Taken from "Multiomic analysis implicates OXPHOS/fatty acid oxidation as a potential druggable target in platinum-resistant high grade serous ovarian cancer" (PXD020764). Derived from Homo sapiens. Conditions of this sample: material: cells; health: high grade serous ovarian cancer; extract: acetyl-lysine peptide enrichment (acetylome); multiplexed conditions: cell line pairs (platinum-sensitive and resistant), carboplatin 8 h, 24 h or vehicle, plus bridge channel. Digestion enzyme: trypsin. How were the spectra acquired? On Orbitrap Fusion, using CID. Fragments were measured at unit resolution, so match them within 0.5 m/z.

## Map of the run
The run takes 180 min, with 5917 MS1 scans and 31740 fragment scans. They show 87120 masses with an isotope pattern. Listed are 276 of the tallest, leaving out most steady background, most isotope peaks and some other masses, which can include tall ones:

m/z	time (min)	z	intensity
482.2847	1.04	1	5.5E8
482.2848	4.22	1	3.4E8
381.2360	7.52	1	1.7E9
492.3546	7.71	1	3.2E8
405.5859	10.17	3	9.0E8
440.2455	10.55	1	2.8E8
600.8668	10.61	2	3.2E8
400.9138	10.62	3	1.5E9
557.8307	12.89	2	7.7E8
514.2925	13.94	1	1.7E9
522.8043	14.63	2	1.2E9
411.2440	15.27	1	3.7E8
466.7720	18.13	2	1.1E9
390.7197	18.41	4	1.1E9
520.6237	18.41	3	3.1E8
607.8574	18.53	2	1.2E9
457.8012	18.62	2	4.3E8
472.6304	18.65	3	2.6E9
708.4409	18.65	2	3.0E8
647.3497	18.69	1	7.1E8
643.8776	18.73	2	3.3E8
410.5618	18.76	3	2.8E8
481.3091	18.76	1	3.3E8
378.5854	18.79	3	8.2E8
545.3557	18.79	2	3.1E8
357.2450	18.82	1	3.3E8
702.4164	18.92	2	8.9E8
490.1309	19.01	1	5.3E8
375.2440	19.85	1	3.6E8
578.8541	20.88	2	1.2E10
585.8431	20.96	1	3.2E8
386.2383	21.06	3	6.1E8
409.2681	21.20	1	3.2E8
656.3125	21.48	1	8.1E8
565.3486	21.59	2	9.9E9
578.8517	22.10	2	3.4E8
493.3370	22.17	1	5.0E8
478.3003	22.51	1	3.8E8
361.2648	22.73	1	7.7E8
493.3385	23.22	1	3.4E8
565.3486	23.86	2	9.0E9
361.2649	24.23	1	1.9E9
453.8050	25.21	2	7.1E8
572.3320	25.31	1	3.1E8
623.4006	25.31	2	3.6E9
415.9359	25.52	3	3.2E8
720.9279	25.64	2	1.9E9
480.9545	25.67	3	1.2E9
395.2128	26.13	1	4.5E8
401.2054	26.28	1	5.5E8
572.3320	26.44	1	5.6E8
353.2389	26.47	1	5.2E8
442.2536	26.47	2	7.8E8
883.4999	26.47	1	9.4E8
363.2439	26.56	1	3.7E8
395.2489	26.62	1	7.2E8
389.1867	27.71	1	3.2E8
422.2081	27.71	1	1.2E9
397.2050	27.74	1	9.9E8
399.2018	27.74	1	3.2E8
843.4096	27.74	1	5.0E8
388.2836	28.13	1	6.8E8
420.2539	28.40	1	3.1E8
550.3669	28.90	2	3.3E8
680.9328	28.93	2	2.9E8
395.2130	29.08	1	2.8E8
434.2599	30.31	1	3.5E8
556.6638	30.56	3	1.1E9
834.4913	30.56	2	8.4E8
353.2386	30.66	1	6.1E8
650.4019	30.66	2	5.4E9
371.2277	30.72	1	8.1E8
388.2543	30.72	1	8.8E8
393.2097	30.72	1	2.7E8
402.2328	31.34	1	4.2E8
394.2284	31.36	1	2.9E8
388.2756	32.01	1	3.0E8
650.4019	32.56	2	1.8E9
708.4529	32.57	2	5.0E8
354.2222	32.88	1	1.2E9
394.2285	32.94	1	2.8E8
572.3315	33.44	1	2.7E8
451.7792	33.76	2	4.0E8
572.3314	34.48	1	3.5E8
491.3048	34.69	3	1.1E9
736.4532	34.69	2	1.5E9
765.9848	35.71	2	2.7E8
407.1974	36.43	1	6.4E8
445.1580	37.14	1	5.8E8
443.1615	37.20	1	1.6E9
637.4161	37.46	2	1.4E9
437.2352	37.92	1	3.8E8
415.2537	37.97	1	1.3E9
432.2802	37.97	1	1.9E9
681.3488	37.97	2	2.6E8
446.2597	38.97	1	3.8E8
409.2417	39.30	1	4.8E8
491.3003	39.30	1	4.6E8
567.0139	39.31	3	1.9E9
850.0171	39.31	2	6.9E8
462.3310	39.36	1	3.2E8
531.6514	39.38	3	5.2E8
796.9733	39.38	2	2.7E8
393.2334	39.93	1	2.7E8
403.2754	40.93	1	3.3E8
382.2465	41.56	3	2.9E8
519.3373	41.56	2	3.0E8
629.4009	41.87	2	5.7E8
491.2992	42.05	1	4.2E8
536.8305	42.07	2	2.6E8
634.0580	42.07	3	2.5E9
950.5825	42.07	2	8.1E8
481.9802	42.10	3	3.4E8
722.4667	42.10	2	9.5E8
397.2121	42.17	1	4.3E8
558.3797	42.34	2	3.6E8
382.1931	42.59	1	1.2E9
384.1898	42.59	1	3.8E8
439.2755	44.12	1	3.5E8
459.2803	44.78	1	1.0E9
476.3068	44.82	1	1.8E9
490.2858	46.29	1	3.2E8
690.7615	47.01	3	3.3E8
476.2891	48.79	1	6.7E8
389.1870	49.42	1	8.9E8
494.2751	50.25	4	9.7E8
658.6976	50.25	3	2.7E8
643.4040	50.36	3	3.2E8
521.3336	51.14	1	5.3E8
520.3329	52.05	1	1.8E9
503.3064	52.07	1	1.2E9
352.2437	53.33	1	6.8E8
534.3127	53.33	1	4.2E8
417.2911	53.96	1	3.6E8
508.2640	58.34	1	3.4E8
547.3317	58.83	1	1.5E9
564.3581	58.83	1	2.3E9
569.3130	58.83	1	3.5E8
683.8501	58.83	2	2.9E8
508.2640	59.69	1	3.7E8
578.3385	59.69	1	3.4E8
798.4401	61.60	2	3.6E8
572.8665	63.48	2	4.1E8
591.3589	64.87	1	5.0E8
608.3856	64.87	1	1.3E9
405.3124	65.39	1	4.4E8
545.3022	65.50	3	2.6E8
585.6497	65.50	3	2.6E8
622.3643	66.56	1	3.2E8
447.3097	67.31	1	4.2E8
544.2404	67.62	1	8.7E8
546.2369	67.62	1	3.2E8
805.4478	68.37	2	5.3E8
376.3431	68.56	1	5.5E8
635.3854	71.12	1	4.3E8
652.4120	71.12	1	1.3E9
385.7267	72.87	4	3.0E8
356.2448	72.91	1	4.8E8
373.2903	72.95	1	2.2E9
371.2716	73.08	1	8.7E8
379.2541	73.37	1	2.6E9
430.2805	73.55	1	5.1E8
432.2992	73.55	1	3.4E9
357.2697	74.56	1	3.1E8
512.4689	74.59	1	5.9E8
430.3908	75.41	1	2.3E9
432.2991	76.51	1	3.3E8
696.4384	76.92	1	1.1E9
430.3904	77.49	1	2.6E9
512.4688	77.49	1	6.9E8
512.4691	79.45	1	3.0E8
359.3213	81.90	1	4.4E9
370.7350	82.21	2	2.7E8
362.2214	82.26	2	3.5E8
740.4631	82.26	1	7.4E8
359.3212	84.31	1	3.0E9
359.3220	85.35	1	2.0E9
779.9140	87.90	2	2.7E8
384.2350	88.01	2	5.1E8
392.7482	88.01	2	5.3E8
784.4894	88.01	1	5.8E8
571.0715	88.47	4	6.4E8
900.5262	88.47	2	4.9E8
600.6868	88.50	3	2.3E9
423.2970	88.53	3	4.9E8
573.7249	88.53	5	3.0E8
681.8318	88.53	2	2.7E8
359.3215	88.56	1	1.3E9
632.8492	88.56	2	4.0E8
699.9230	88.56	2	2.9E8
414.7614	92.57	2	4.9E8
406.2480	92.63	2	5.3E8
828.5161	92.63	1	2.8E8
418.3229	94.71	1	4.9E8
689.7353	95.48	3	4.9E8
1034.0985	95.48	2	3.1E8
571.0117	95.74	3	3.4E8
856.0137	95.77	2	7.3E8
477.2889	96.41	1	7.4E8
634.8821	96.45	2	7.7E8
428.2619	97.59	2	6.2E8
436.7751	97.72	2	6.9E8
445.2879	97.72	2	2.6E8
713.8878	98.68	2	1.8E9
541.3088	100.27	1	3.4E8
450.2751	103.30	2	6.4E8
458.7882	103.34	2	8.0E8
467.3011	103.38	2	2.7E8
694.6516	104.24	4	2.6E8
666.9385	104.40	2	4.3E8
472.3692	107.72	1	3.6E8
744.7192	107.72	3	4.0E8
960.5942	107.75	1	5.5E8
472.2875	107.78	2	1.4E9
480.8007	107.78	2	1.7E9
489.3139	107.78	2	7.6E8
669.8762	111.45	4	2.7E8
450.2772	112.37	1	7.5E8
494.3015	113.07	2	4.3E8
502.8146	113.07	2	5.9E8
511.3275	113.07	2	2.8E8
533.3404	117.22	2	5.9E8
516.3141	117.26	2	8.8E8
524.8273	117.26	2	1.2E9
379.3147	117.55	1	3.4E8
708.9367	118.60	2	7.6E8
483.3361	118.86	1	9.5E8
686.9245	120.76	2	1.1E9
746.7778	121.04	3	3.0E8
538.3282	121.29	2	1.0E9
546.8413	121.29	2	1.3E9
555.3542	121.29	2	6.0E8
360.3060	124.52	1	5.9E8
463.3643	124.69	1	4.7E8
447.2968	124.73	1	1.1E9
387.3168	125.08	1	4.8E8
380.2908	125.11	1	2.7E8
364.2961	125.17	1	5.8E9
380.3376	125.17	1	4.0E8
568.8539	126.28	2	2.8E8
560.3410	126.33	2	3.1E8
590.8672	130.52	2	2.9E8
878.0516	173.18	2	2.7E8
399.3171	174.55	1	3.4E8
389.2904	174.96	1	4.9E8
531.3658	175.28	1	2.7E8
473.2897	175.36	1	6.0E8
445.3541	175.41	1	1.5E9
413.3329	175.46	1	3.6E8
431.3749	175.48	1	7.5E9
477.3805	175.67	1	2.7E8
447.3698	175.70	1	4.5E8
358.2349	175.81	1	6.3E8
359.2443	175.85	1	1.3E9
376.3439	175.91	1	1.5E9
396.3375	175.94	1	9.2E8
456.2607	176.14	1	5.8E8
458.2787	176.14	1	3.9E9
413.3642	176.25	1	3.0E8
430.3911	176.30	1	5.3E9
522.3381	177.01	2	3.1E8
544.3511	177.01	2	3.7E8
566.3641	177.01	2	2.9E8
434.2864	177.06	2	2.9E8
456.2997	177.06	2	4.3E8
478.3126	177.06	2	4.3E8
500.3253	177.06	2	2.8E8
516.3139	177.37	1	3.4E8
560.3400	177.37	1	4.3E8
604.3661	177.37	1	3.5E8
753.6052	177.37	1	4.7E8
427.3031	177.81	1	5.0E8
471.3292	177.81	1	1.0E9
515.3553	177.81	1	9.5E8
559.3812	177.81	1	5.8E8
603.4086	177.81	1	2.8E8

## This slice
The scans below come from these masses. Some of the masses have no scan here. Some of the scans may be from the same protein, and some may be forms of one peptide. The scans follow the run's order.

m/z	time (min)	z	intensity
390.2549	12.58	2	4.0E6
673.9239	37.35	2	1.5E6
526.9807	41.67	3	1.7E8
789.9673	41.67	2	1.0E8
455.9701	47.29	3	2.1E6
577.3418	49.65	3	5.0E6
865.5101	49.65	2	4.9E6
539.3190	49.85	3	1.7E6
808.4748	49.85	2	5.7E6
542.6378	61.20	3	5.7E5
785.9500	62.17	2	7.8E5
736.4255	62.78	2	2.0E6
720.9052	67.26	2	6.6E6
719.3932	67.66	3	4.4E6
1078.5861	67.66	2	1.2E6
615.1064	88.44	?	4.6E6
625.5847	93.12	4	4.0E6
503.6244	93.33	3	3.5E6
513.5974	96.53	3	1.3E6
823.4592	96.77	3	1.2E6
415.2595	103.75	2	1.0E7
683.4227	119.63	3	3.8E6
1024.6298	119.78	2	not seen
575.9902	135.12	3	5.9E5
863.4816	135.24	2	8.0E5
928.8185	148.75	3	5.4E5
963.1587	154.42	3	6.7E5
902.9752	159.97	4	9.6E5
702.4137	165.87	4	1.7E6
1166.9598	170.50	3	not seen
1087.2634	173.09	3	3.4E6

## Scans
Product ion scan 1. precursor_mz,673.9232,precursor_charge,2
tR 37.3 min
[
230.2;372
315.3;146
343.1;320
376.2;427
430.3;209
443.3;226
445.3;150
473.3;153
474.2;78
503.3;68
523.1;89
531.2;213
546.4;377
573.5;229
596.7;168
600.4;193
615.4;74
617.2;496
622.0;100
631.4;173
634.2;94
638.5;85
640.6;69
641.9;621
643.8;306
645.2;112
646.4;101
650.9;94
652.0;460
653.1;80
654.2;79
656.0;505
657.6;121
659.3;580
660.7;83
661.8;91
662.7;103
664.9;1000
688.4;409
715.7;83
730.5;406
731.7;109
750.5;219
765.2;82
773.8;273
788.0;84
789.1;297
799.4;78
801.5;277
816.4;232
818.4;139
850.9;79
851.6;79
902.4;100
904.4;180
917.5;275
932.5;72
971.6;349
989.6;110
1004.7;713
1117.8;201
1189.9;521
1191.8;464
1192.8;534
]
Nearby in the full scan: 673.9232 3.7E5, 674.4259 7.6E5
Sequences that fit:
1) [TMT6plex]-LSTQAAK[Acetyl]K[TMT6plex] | 99%
From: LysM and putative peptidoglycan-binding domain-containing protein 2 (LYSMD2, Q8IV50)
Ions assigned: 315.3 a1; 343.1 b1; 376.2 y1; 430.3 b2; 503.3 a3; 531.2 b3; 546.4 y2; 600.4 y3-NH3; 617.2 y3; 659.3 b4; 664.9 p-H2O++; 688.4 y4; 730.5 b5; 799.4 y5-NH3; 801.5 b6; 816.4 y5; 917.5 y6; 971.6 b7; 1004.7 y7

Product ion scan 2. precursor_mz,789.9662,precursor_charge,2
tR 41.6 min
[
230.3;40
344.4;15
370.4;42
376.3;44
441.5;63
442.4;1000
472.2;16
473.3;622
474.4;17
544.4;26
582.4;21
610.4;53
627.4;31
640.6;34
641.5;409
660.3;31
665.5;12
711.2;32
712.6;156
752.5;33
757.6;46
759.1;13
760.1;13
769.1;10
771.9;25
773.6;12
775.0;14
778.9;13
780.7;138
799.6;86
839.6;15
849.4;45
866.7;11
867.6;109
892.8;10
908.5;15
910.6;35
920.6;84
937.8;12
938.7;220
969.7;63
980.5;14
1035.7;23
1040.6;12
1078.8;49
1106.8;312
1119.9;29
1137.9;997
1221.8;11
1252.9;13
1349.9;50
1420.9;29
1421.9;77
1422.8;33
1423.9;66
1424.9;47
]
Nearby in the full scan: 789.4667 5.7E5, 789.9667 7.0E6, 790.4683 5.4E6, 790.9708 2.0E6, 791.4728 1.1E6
Sequences that fit:
1) [TMT6plex]-PDPAK[Acetyl]SAPAPK[TMT6plex] | 99%
From: Histone H2B type 1-H (H2BC9, Q93079) (or a close relative)
Ions assigned: 376.3 y1; 442.4 b2; 473.3 y2; 474.4 y2 isotope; 544.4 y3; 582.4 a4; 610.4 b4; 641.5 y4; 712.6 y5; 752.5 a5; 780.7 b5; 799.6 y6; 849.4 b6-H2O; 867.6 b6; 910.6 a7; 920.6 b7-H2O; 938.7 b7; 969.7 y7; 1035.7 b8; 1078.8 a9; 1106.8 b9; 1119.9 y9-H2O; 1137.9 y9

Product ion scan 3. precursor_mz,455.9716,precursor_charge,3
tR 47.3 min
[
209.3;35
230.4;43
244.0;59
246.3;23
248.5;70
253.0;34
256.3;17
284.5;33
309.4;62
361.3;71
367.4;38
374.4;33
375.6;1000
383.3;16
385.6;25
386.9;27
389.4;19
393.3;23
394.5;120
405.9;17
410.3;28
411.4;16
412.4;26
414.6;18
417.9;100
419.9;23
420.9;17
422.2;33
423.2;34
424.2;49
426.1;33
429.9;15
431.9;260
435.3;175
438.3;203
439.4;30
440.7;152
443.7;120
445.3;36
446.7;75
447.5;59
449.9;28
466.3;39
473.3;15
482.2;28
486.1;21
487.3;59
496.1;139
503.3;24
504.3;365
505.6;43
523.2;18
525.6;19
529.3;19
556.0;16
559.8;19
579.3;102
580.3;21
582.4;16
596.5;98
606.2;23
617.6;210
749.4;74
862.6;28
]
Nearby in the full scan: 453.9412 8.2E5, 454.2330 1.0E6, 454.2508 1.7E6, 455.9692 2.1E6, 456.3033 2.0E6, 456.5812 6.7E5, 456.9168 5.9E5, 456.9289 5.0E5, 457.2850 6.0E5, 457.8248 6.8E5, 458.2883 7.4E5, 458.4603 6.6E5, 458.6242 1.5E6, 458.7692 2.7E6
Sequences that fit:
1) [TMT6plex]-HVLK[Acetyl]IQK[TMT6plex] | 99%
From: Nuclear cap-binding protein subunit 1 (NCBP1, Q09161)
Ions assigned: 367.4 b1; 375.6 b4++; 394.5 y4++; 431.9 b5++; 438.3 a2; 466.3 b2; 496.1 b6++; 504.3 y2; 579.3 b3; 580.3 b3 isotope; 617.6 y3; 749.4 b4; 862.6 b5

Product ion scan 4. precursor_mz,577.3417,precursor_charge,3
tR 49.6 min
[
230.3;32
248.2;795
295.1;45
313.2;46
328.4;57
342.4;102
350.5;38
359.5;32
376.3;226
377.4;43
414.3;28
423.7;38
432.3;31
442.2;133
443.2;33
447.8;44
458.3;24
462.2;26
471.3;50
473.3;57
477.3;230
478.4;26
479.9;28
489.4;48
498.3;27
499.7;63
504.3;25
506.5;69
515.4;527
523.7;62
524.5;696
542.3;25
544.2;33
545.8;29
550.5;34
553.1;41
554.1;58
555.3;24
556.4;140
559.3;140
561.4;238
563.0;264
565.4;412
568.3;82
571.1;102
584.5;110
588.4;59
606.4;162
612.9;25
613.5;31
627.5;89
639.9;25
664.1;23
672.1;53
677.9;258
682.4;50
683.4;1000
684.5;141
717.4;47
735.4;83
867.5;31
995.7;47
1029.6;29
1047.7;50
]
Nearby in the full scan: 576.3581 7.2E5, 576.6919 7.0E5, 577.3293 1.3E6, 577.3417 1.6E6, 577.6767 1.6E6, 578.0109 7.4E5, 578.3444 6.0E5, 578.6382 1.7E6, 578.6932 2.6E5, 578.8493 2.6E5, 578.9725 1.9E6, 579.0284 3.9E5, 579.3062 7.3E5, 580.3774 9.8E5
Sequences that fit:
1) [TMT6plex]-AK[Acetyl]LVPSQEETK[TMT6plex] | 99%
From: Nuclear autoantigenic sperm protein (NASP, P49321)
Ions assigned: 342.4 b4++; 376.3 y1; 377.4 y1 isotope; 432.3 y5++; 471.3 b2; 477.3 y2; 478.4 y2 isotope; 498.3 b7++; 515.4 y7-H2O++; 524.5 y7++; 556.4 a3; 563.0 b8++; 584.5 b3; 588.4 y3-H2O; 606.4 y3; 627.5 b9++; 677.9 b10++; 683.4 b4; 684.5 b4 isotope; 717.4 y4-H2O; 735.4 y4; 867.5 b6; 995.7 b7; 1029.6 y7-H2O; 1047.7 y7

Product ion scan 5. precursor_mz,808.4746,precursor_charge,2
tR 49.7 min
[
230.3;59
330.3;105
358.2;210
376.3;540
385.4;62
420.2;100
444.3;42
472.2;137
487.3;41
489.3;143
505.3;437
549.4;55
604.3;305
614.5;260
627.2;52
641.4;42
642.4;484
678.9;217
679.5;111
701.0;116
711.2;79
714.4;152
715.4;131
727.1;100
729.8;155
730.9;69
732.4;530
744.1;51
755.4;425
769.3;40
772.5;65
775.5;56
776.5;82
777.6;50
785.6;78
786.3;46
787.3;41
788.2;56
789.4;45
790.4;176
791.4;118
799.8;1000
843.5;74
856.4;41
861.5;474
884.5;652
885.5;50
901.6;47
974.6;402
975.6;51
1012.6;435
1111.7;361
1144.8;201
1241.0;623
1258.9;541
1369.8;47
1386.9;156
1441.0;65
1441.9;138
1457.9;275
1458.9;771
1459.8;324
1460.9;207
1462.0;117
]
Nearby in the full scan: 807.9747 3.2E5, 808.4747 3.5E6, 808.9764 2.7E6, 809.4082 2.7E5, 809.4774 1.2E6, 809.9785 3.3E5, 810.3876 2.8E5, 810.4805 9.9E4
Sequences that fit:
1) [TMT6plex]-QNK[Acetyl]LEQVEK[TMT6plex] | 99%
From: ATP synthase peripheral stalk subunit OSCP, mitochondrial (ATP5PO, P48047)
Ions assigned: 330.3 a1; 358.2 b1; 376.3 y1; 444.3 a2; 472.2 b2; 487.3 y2-H2O; 505.3 y2; 604.3 y3; 614.5 a3; 642.4 b3; 714.4 y4-H2O; 732.4 y4; 755.4 b4; 799.8 p-H2O++; 843.5 y5-H2O; 861.5 y5; 884.5 b5; 885.5 b5 isotope; 974.6 y6; 975.6 y6 isotope; 1012.6 b6; 1111.7 b7; 1144.8 y7; 1258.9 y8

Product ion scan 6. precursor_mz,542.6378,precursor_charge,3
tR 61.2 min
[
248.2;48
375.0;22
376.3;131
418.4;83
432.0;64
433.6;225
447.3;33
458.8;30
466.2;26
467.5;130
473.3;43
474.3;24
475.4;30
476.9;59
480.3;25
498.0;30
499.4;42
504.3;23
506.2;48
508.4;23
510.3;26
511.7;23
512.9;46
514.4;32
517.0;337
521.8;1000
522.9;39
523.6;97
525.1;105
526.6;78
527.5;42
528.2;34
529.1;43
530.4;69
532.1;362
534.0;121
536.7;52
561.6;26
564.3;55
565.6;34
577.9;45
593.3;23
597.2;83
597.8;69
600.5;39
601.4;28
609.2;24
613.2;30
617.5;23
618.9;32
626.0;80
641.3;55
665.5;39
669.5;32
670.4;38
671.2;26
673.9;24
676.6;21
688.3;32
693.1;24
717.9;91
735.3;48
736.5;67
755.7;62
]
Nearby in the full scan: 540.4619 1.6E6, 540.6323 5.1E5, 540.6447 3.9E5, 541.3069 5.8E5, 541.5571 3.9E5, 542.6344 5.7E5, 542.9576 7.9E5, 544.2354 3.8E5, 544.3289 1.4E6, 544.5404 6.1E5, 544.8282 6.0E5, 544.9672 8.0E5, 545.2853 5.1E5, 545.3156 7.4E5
Sequences that fit: unassigned

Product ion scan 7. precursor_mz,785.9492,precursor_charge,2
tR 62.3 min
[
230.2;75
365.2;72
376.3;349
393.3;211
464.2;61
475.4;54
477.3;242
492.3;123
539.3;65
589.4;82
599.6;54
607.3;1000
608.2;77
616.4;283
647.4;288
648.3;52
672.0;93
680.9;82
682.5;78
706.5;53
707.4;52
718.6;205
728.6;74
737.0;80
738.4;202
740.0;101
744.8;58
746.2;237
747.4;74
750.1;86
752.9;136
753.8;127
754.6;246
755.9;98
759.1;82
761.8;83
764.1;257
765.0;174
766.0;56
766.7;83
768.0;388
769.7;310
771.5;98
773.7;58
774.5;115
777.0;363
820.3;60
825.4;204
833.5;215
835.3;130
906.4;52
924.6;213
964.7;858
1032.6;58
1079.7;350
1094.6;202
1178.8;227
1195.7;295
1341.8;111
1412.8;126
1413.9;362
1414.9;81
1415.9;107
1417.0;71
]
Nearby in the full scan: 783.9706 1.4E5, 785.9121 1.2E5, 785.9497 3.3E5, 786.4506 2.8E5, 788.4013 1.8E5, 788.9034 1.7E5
Sequences that fit:
1) [TMT6plex]-YVDMSVK[Acetyl]TK[TMT6plex] | 99%
From: ATP synthase peripheral stalk subunit OSCP, mitochondrial (ATP5PO, P48047)
Ions assigned: 365.2 a1; 376.3 y1; 393.3 b1; 464.2 a2; 477.3 y2; 492.3 b2; 589.4 b3-H2O; 607.3 b3; 608.2 b3 isotope; 647.4 y3; 648.3 y3 isotope; 728.6 y4-H2O; 738.4 b4; 777.0 p-H2O++; 825.4 b5; 833.5 y5; 906.4 b6-H2O; 924.6 b6; 964.7 y6; 1079.7 y7; 1094.6 b7; 1178.8 y8; 1195.7 b8

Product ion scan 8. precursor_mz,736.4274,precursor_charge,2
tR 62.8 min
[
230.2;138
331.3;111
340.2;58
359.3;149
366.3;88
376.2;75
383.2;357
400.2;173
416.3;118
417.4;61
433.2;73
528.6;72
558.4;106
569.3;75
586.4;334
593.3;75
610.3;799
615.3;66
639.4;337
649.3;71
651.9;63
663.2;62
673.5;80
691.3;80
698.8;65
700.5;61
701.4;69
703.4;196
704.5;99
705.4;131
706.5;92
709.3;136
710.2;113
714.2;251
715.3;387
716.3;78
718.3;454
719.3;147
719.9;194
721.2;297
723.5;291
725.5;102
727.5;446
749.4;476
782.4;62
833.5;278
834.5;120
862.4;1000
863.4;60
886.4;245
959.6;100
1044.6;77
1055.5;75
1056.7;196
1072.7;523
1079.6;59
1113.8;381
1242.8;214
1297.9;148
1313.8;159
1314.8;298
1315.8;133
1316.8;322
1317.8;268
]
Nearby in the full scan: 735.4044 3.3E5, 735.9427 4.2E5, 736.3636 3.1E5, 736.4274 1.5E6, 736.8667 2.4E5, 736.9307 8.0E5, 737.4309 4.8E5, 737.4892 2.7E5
Sequences that fit:
1) [TMT6plex]-EGK[Acetyl]YIPLPQR | 99%
From: Ataxin-2-like protein (ATXN2L, Q8WWM7)
Ions assigned: 331.3 a1; 359.3 b1; 383.2 y3-NH3; 400.2 y3; 416.3 b2; 558.4 a3; 569.3 b3-NH3; 586.4 b3; 593.3 y5-NH3; 610.3 y5; 723.5 y6; 727.5 p-H2O++; 749.4 b4; 862.4 b5; 863.4 b5 isotope; 886.4 y7; 959.6 b6; 1044.6 a7; 1055.5 b7-NH3; 1056.7 y8; 1072.7 b7; 1113.8 y9; 1297.9 b9

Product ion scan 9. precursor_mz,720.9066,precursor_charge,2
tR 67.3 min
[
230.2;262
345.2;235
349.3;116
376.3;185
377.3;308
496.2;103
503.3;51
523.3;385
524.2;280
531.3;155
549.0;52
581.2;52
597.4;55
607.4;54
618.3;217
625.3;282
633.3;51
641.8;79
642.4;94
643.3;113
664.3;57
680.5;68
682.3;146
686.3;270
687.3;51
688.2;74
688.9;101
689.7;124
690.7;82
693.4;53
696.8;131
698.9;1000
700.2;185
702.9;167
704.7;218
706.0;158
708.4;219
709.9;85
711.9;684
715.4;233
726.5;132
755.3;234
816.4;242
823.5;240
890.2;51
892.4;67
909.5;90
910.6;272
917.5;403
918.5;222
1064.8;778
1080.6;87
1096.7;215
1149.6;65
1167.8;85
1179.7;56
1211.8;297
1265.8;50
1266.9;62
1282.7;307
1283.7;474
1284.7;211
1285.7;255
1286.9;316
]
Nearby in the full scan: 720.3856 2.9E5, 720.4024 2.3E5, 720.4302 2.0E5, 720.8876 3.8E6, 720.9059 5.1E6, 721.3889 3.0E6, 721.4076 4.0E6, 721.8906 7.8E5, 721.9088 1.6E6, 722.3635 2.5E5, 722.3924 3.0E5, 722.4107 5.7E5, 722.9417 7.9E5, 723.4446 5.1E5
Sequences that fit:
1) [TMT6plex]-FFTTPSK[Acetyl]SVR | 99%
From: Ribosomal L1 domain-containing protein 1 (RSL1D1, O76021)
Ions assigned: 349.3 a1; 377.3 b1; 496.2 a2; 531.3 y4; 597.4 a3; 607.4 b3-H2O; 618.3 y5; 625.3 b3; 708.4 b4-H2O; 711.9 p-H2O++; 715.4 y6; 726.5 b4; 816.4 y7; 823.5 b5; 892.4 b6-H2O; 910.6 b6; 917.5 y8; 918.5 y8 isotope; 1064.8 y9; 1080.6 b7; 1149.6 b8-H2O; 1266.9 b9

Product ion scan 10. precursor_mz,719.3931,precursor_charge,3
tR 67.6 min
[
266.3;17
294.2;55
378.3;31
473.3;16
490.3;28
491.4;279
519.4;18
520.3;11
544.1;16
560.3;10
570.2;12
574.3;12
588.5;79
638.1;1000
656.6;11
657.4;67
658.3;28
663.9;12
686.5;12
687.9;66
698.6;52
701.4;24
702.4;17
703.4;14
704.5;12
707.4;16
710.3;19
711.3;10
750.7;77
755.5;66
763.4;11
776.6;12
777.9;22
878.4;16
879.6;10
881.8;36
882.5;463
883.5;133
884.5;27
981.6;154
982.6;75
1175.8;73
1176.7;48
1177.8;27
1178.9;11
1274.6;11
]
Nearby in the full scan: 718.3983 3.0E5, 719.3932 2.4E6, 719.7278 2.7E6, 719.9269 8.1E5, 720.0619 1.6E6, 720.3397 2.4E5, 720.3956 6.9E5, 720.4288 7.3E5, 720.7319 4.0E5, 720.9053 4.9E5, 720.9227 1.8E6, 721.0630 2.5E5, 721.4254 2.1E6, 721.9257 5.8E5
Sequences that fit:
1) [TMT6plex]-ANELPQPPVPEPANAGK[Acetyl]R | 99%
From: General transcription factor II-I (GTF2I, P78347)
Ions assigned: 294.2 y5++; 378.3 y7++; 491.4 y9++; 588.5 b9++; 638.1 y12++; 657.4 b4; 701.4 b11++; 750.7 y14++; 755.5 y7; 882.5 b6; 883.5 b6 isotope; 981.6 y9; 1175.8 b9; 1176.7 b9 isotope

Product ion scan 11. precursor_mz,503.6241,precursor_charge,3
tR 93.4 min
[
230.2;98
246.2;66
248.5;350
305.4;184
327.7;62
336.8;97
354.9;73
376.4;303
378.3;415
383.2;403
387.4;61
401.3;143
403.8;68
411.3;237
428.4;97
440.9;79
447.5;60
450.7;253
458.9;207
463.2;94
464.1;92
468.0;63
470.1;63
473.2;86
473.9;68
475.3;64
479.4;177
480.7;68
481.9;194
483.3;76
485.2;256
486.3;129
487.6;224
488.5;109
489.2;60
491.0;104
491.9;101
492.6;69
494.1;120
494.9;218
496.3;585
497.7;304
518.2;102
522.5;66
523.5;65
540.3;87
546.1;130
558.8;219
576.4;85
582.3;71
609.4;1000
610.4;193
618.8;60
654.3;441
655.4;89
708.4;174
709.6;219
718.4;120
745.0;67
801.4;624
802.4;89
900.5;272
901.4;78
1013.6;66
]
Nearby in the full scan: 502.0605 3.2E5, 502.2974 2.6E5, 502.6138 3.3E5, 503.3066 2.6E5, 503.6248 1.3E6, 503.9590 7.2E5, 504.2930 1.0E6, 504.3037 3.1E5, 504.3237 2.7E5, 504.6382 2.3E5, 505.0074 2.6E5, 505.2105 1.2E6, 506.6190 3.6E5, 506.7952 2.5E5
Sequences that fit:
1) [TMT6plex]-FYNFVILHAR | 99%
From: TIR domain-containing adapter molecule 1 (TICAM1, Q8IUC6)
Ions assigned: 246.2 y2; 305.4 y5++; 354.9 y6++; 378.3 y9+++; 383.2 y3; 428.4 y7++; 450.7 b5++; 485.2 y8++; 496.3 y4; 497.7 p-H2O+++; 540.3 b2; 609.4 y5; 610.4 y5 isotope; 654.3 b3; 655.4 b3 isotope; 708.4 y6; 801.4 b4; 802.4 b4 isotope; 900.5 b5; 901.4 b5 isotope; 1013.6 b6

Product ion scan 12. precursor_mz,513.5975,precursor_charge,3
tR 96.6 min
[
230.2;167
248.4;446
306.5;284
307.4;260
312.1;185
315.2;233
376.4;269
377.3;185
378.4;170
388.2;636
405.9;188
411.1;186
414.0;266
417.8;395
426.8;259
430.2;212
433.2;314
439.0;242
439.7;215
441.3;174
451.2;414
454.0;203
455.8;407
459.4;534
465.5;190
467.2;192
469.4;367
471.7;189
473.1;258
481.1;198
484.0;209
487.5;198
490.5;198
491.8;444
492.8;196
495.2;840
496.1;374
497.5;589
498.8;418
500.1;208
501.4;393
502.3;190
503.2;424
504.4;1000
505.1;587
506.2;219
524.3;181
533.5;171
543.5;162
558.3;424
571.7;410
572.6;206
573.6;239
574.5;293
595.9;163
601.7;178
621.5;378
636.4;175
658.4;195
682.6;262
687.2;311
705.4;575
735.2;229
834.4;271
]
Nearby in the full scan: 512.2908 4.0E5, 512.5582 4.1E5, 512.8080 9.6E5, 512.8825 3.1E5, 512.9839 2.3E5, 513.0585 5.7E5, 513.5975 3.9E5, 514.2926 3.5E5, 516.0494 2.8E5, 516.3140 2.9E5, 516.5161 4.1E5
Sequences that fit:
1) [TMT6plex]-SAWMFEVFHR | 99%
From: Ectonucleoside triphosphate diphosphohydrolase 4 (ENTPD4, Q9Y227)
Ions assigned: 312.1 y2; 388.2 b2; 417.8 y6++; 426.8 b5++; 441.3 y3-H2O; 459.4 y3; 558.3 y4; 574.5 b3; 705.4 b4; 834.4 y6

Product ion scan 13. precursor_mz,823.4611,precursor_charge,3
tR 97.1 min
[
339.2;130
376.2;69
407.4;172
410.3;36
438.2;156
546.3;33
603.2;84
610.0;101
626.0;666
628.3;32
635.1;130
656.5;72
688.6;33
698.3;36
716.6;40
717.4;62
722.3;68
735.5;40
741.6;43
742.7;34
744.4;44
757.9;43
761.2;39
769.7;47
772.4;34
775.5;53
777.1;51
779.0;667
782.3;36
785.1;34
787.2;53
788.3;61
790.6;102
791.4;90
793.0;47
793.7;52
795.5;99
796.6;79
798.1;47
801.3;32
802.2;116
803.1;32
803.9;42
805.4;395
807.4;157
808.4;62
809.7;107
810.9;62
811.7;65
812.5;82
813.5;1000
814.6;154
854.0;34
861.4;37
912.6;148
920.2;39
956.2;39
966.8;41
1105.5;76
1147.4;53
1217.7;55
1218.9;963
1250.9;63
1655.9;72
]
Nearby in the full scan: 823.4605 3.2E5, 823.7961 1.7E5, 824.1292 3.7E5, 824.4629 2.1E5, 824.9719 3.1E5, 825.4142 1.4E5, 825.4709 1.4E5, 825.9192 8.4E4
Sequences that fit:
1) [TMT6plex]-ATNESEDEIPQLVPIGK[Acetyl]K[TMT6plex] | 99%
From: Ribosomal L1 domain-containing protein 1 (RSL1D1, O76021)
Ions assigned: 376.2 y1; 407.4 y5++; 546.3 y2; 603.2 y3; 610.0 b9++; 626.0 y9++; 628.3 b4-NH3; 716.6 y4; 722.3 b11++; 779.0 b12++; 795.5 y5-H2O or y12-H2O++; 813.5 y5; 814.6 y5 isotope; 861.4 b6; 912.6 y6 or y14++; 1105.5 b8; 1250.9 y9; 1655.9 b13

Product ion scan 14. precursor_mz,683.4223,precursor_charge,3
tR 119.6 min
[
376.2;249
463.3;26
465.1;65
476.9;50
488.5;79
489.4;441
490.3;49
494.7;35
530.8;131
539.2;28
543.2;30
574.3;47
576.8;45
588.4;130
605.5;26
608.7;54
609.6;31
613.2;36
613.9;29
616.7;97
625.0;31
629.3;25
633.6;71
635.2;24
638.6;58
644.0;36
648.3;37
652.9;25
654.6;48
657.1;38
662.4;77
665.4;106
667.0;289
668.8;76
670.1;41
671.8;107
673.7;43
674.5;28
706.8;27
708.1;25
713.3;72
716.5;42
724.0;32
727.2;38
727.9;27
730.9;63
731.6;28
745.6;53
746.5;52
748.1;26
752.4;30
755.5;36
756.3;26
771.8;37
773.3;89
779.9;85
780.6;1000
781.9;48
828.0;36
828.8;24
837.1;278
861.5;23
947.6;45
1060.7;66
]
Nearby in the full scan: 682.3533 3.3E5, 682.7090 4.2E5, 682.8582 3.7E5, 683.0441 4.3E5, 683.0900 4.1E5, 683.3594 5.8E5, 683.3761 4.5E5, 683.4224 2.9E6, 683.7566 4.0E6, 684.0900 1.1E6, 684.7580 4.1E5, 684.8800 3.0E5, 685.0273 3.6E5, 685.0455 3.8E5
Sequences that fit:
1) [TMT6plex]-TVLK[Acetyl]SFLSQGQVLK[TMT6plex] | 99%
From: ATP synthase peripheral stalk subunit OSCP, mitochondrial (ATP5PO, P48047)
Ions assigned: 376.2 y1; 489.4 y2; 490.3 y2 isotope; 530.8 b7++; 588.4 y3; 625.0 y9++; 667.0 b10++; 716.5 y4; 730.9 b11++; 755.5 y5-H2O; 773.3 y5; 780.6 b12++; 837.1 b13++; 947.6 b6; 1060.7 b7

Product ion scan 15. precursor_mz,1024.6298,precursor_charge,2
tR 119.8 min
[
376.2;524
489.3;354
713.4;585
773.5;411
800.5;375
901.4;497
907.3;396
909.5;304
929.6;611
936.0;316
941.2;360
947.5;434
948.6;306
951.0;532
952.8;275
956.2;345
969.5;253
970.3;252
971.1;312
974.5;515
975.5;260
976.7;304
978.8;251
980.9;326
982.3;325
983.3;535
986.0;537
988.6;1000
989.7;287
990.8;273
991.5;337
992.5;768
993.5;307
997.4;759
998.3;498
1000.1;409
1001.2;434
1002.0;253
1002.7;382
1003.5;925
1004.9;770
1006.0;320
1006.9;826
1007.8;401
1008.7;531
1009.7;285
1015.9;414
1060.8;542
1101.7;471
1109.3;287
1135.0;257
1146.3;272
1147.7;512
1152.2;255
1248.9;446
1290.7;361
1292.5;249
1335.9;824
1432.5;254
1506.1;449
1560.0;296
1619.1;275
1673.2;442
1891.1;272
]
Same neutral mass as scan 14, at another charge and at about the same time. The peaks in common include that scan's b6, b7, y1, y2 and y5.
Sequences that fit:
1) [TMT6plex]-TVLK[Acetyl]SFLSQGQVLK[TMT6plex] | 99%
From: ATP synthase peripheral stalk subunit OSCP, mitochondrial (ATP5PO, P48047)
Ions assigned: 376.2 y1; 489.3 y2; 713.4 b4; 773.5 y5; 800.5 b5; 901.4 y6; 929.6 b6-H2O; 947.5 b6; 948.6 b6 isotope; 988.6 y7; 989.7 y7 isotope; 1015.9 p-H2O++; 1060.8 b7; 1101.7 y8; 1147.7 b8; 1248.9 y9; 1335.9 y10; 1506.1 y11; 1560.0 b12; 1619.1 y12; 1673.2 b13

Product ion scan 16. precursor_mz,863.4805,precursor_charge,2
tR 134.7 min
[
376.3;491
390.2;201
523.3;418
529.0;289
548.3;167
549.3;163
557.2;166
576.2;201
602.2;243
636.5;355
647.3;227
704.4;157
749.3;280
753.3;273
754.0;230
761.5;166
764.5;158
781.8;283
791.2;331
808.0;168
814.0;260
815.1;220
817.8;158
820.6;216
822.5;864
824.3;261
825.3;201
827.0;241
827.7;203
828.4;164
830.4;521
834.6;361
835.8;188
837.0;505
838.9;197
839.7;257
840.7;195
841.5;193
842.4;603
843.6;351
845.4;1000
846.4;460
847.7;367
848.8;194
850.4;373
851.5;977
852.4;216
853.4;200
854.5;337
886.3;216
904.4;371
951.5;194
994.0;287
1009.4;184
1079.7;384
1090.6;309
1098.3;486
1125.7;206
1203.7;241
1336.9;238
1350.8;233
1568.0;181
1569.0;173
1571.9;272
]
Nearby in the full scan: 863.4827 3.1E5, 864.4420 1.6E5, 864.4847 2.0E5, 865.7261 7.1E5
Sequences that fit:
1) [TMT6plex]-C[Carbamidomethyl]WAGSLWLFK[TMT6plex] | 99%
From: Methylosome protein WDR77 (WDR77, Q9BQA1)
Ions assigned: 376.3 y1; 390.2 b1; 523.3 y2; 548.3 a2; 576.2 b2; 636.5 y3; 647.3 b3; 704.4 b4; 822.5 y4; 854.5 p-H2O++; 904.4 b6; 1079.7 y7; 1090.6 b7; 1203.7 b8; 1336.9 y9; 1350.8 b9

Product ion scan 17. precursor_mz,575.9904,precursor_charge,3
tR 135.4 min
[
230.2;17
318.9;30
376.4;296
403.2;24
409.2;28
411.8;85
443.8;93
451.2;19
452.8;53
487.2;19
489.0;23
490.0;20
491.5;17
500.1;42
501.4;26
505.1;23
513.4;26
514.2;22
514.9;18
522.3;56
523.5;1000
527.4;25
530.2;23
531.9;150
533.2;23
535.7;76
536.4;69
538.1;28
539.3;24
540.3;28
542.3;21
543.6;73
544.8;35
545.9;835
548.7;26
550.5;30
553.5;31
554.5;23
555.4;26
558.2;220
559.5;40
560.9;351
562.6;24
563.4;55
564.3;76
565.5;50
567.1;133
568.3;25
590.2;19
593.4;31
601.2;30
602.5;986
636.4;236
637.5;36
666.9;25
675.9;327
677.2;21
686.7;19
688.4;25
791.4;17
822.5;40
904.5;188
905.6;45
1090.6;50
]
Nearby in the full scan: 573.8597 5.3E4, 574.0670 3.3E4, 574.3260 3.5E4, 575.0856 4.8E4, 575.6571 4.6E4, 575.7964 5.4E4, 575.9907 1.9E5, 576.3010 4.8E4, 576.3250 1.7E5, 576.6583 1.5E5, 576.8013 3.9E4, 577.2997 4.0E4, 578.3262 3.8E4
The same neutral mass as scan 16, in a different charge state. The peaks in common include scan 16's b6, b7, y1, y2, y3 and y4.
Sequences that fit:
1) [TMT6plex]-C[Carbamidomethyl]WAGSLWLFK[TMT6plex] | 99%
From: Methylosome protein WDR77 (WDR77, Q9BQA1)
Ions assigned: 376.4 y1; 411.8 y4++; 443.8 b6-H2O++; 452.8 b6++; 523.5 y2; 540.3 y7++; 545.9 b7++; 558.2 b2-H2O; 567.1 y8-H2O++; 602.5 b8++; 636.4 y3; 637.5 y3 isotope; 666.9 b9-H2O++; 675.9 b9++; 791.4 b5; 822.5 y4; 904.5 b6; 905.6 b6 isotope; 1090.6 b7

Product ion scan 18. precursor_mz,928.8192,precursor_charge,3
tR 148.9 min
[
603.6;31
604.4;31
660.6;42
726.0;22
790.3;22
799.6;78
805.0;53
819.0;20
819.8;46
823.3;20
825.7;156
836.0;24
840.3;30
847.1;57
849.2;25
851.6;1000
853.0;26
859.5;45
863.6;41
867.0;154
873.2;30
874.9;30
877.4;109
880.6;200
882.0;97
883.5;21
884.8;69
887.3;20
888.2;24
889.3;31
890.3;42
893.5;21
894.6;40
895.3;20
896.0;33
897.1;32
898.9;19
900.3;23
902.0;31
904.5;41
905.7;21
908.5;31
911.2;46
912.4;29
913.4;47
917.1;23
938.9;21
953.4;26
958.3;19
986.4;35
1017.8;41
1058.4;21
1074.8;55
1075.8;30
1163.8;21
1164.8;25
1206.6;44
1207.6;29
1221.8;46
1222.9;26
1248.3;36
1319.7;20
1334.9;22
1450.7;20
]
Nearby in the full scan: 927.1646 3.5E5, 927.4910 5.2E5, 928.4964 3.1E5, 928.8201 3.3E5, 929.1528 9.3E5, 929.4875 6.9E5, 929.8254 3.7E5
Sequences that fit:
1) [TMT6plex]-DYNNSYYGLMLFGHPLLVSVPR | 99%
From: Ubiquitin carboxyl-terminal hydrolase 11 (USP11, P51784)
Ions assigned: 823.3 b5; 880.6 y8; 900.3 y16++; 986.4 b6; 1017.8 y9; 1074.8 y10; 1075.8 y10 isotope; 1206.6 b8; 1221.8 y11; 1222.9 y11 isotope; 1319.7 b9; 1334.9 y12; 1450.7 b10

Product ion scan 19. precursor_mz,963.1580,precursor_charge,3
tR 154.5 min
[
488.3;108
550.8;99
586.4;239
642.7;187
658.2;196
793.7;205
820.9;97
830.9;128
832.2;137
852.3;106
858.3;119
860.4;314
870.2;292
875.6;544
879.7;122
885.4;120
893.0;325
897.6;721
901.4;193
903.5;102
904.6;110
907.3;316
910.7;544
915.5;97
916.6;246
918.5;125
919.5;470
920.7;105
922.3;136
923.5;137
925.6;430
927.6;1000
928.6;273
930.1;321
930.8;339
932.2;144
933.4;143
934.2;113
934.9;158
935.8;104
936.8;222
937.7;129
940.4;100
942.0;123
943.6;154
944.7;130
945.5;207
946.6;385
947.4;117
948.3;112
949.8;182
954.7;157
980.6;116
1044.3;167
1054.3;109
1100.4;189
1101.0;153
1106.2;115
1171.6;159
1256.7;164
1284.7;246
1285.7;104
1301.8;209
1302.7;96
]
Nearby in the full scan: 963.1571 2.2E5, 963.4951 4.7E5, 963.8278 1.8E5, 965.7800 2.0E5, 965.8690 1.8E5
Sequences that fit:
1) [TMT6plex]-MSSFGDFVALSDVC[Carbamidomethyl]DVPTAK[Acetyl]IISR via the M+1 peak | 90%
From: Bifunctional purine biosynthesis protein ATIC (ATIC, P31939)
Ions assigned: 488.3 y4; 927.6 y8; 928.6 y8 isotope; 930.8 b15++; 943.6 y17++; 980.6 b16++; 1106.2 b19-H2O++; 1171.6 b9; 1256.7 b21++ or a10; 1284.7 b10 or y11-NH3; 1301.8 y11; 1302.7 y11 isotope

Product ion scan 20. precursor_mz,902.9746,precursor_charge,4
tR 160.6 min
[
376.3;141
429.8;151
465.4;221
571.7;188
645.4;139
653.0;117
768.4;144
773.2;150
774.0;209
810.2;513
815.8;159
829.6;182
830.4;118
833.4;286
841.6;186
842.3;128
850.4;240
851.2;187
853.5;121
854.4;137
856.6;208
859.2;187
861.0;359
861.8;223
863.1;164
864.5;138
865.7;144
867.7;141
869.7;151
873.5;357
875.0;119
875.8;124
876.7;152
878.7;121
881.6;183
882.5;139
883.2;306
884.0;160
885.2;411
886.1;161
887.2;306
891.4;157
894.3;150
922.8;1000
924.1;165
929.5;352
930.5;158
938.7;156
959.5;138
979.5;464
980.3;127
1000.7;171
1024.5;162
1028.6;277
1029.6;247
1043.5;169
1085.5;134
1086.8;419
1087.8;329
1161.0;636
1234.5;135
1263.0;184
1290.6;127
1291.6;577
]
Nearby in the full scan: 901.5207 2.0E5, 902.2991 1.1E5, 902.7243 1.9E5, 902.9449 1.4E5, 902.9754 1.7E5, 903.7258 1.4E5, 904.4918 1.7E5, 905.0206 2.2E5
Sequences that fit:
1) [TMT6plex]-QENQEAVGGFFSQIGELYVVHHLWAYK[TMT6plex] via the M+1 peak | 90%
From: Protein NipSnap homolog 1 (NIPSNAP1, Q9BPW8)
Ions assigned: 376.3 y1; 774.0 y17+++; 829.6 y11++; 861.0 y20+++; 883.2 b14++; 891.4 y5-H2O; 922.8 y13++; 929.5 b6; 930.5 b6 isotope; 979.5 y14++; 1028.6 b7; 1043.5 y15++; 1085.5 b8; 1086.8 y16++; 1290.6 y20++

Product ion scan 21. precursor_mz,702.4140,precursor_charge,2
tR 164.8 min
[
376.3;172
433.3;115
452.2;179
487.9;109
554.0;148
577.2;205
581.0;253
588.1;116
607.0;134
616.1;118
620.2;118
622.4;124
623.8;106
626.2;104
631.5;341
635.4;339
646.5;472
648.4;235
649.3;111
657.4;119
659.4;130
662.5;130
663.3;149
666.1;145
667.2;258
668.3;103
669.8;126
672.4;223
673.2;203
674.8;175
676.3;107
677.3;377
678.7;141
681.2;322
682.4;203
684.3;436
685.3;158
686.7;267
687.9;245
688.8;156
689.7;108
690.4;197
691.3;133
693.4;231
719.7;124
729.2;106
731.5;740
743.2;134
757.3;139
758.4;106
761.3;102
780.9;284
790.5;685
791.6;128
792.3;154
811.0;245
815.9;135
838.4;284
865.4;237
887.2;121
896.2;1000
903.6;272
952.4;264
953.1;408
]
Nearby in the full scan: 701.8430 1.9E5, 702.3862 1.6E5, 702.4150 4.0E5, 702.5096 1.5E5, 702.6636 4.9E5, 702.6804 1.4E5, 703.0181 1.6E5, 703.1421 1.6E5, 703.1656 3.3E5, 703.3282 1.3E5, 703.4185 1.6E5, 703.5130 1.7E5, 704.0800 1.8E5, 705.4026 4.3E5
Sequences that fit: unknown

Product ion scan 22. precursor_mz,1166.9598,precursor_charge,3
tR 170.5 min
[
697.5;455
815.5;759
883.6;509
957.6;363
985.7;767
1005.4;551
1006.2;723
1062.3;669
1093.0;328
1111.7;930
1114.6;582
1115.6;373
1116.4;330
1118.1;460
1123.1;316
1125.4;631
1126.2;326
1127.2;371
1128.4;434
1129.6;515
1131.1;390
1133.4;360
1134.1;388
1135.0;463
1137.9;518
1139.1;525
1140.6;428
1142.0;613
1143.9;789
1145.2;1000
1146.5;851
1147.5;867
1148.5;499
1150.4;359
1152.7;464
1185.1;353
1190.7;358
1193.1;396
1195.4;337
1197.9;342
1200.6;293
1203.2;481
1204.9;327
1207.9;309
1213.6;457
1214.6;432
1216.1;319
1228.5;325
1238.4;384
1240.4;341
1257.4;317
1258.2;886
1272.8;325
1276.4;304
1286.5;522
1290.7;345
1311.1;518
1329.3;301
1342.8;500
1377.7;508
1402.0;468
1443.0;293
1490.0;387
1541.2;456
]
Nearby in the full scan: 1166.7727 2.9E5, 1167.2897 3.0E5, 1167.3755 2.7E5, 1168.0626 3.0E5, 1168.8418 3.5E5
Sequences that fit:
1) [TMT6plex]-GPVTIPYPLFQSHVEDLYVEGLPEGIPFR | 90%
From: General transcription factor II-I (GTF2I, P78347)
Ions assigned: 697.5 b5; 815.5 y7; 883.6 b14++; 957.6 b7; 985.7 y9 or y17++; 1062.3 b17++; 1093.0 y19++; 1114.6 y10; 1115.6 y10 isotope; 1143.9 b18++; 1193.1 b19++; 1213.6 y11; 1214.6 y11 isotope; 1286.5 b21++; 1342.8 b22++; 1402.0 y24++; 1443.0 b11; 1541.2 b26++

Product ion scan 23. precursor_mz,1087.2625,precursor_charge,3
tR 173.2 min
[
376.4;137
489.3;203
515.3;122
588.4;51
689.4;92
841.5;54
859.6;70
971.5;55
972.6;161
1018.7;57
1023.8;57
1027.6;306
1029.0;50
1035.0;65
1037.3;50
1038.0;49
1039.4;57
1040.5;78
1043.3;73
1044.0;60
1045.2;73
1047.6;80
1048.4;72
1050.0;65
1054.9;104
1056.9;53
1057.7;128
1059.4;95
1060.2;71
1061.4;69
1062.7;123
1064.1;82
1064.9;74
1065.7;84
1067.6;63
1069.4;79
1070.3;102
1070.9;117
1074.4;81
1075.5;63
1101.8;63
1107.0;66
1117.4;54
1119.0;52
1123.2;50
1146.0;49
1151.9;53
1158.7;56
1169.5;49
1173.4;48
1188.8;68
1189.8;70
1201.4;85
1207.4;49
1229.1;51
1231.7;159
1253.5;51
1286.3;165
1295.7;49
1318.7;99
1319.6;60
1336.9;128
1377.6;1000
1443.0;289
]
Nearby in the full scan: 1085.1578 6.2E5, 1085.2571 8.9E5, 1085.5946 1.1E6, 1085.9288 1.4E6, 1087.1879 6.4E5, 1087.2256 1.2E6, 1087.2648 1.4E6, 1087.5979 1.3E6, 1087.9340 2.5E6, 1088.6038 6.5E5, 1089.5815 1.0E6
Sequences that fit:
1) [TMT6plex]-GEVPC[Carbamidomethyl]TVTSASPLEEATLSELK[Acetyl]TVLK[TMT6plex] | 90%
From: ATP synthase peripheral stalk subunit OSCP, mitochondrial (ATP5PO, P48047)
Ions assigned: 376.4 y1; 489.3 y2; 515.3 b3; 588.4 y3; 689.4 y4; 841.5 y5-H2O; 859.6 y5; 972.6 b7 or y6; 1027.6 b18-H2O++; 1101.8 y7; 1188.8 y8; 1201.4 b21++; 1231.7 b10; 1286.3 b22++; 1318.7 b11; 1319.6 b11 isotope; 1336.9 b23++; 1377.6 b24-H2O++; 1443.0 b25++

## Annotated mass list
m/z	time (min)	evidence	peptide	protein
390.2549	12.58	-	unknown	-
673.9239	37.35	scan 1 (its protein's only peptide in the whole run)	[TMT6plex]-LSTQAAK[Acetyl]K[TMT6plex]	LYSMD2 (rests on one peptide)
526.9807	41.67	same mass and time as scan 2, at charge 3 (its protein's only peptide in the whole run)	[TMT6plex]-PDPAK[Acetyl]SAPAPK[TMT6plex]	H2BC9 (or a close relative) (rests on one peptide)
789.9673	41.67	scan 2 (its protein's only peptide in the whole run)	[TMT6plex]-PDPAK[Acetyl]SAPAPK[TMT6plex]	H2BC9 (or a close relative) (rests on one peptide)
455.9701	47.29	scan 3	[TMT6plex]-HVLK[Acetyl]IQK[TMT6plex]	NCBP1
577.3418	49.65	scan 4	[TMT6plex]-AK[Acetyl]LVPSQEETK[TMT6plex]	NASP
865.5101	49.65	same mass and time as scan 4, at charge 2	[TMT6plex]-AK[Acetyl]LVPSQEETK[TMT6plex]	NASP
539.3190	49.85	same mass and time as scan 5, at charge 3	[TMT6plex]-QNK[Acetyl]LEQVEK[TMT6plex]	ATP5PO
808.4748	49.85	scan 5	[TMT6plex]-QNK[Acetyl]LEQVEK[TMT6plex]	ATP5PO
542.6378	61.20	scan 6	unknown	-
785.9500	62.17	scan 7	[TMT6plex]-YVDMSVK[Acetyl]TK[TMT6plex]	ATP5PO
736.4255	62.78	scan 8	[TMT6plex]-EGK[Acetyl]YIPLPQR	ATXN2L
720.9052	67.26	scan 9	[TMT6plex]-FFTTPSK[Acetyl]SVR	RSL1D1
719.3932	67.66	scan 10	[TMT6plex]-ANELPQPPVPEPANAGK[Acetyl]R	GTF2I
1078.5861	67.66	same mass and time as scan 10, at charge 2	[TMT6plex]-ANELPQPPVPEPANAGK[Acetyl]R	GTF2I
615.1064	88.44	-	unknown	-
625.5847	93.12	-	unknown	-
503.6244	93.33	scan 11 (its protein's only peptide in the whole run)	[TMT6plex]-FYNFVILHAR	TICAM1 (rests on one peptide)
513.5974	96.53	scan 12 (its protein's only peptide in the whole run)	[TMT6plex]-SAWMFEVFHR	ENTPD4 (rests on one peptide)
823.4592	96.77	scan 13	[TMT6plex]-ATNESEDEIPQLVPIGK[Acetyl]K[TMT6plex]	RSL1D1
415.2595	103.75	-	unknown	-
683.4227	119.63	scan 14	[TMT6plex]-TVLK[Acetyl]SFLSQGQVLK[TMT6plex]	ATP5PO
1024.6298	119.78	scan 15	[TMT6plex]-TVLK[Acetyl]SFLSQGQVLK[TMT6plex]	ATP5PO
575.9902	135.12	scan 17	[TMT6plex]-C[Carbamidomethyl]WAGSLWLFK[TMT6plex]	WDR77
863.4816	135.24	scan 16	[TMT6plex]-C[Carbamidomethyl]WAGSLWLFK[TMT6plex]	WDR77
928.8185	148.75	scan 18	[TMT6plex]-DYNNSYYGLMLFGHPLLVSVPR	USP11
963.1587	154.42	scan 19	[TMT6plex]-MSSFGDFVALSDVC[Carbamidomethyl]DVPTAK[Acetyl]IISR via the M+1 peak	ATIC
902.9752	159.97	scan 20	[TMT6plex]-QENQEAVGGFFSQIGELYVVHHLWAYK[TMT6plex] via the M+1 peak	NIPSNAP1
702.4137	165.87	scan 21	unknown	-
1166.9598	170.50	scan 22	[TMT6plex]-GPVTIPYPLFQSHVEDLYVEGLPEGIPFR	GTF2I
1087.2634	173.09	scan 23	[TMT6plex]-GEVPC[Carbamidomethyl]TVTSASPLEEATLSELK[Acetyl]TVLK[TMT6plex]	ATP5PO

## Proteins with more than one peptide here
- Scans 5, 7, 14, 15 and 23: 4 peptides of ATP synthase peripheral stalk subunit OSCP, mitochondrial (ATP5PO, P48047). These scans cover residues 52-60, 137-172 and 193-201 of its 213 residues.
- Scans 9 and 13: 2 peptides of Ribosomal L1 domain-containing protein 1 (RSL1D1, O76021). These scans cover residues 357-374 and 462-471 of its 490 residues.
- Scans 10 and 22: 2 peptides of General transcription factor II-I (GTF2I, P78347). These scans cover residues 327-344 and 381-409 of its 998 residues.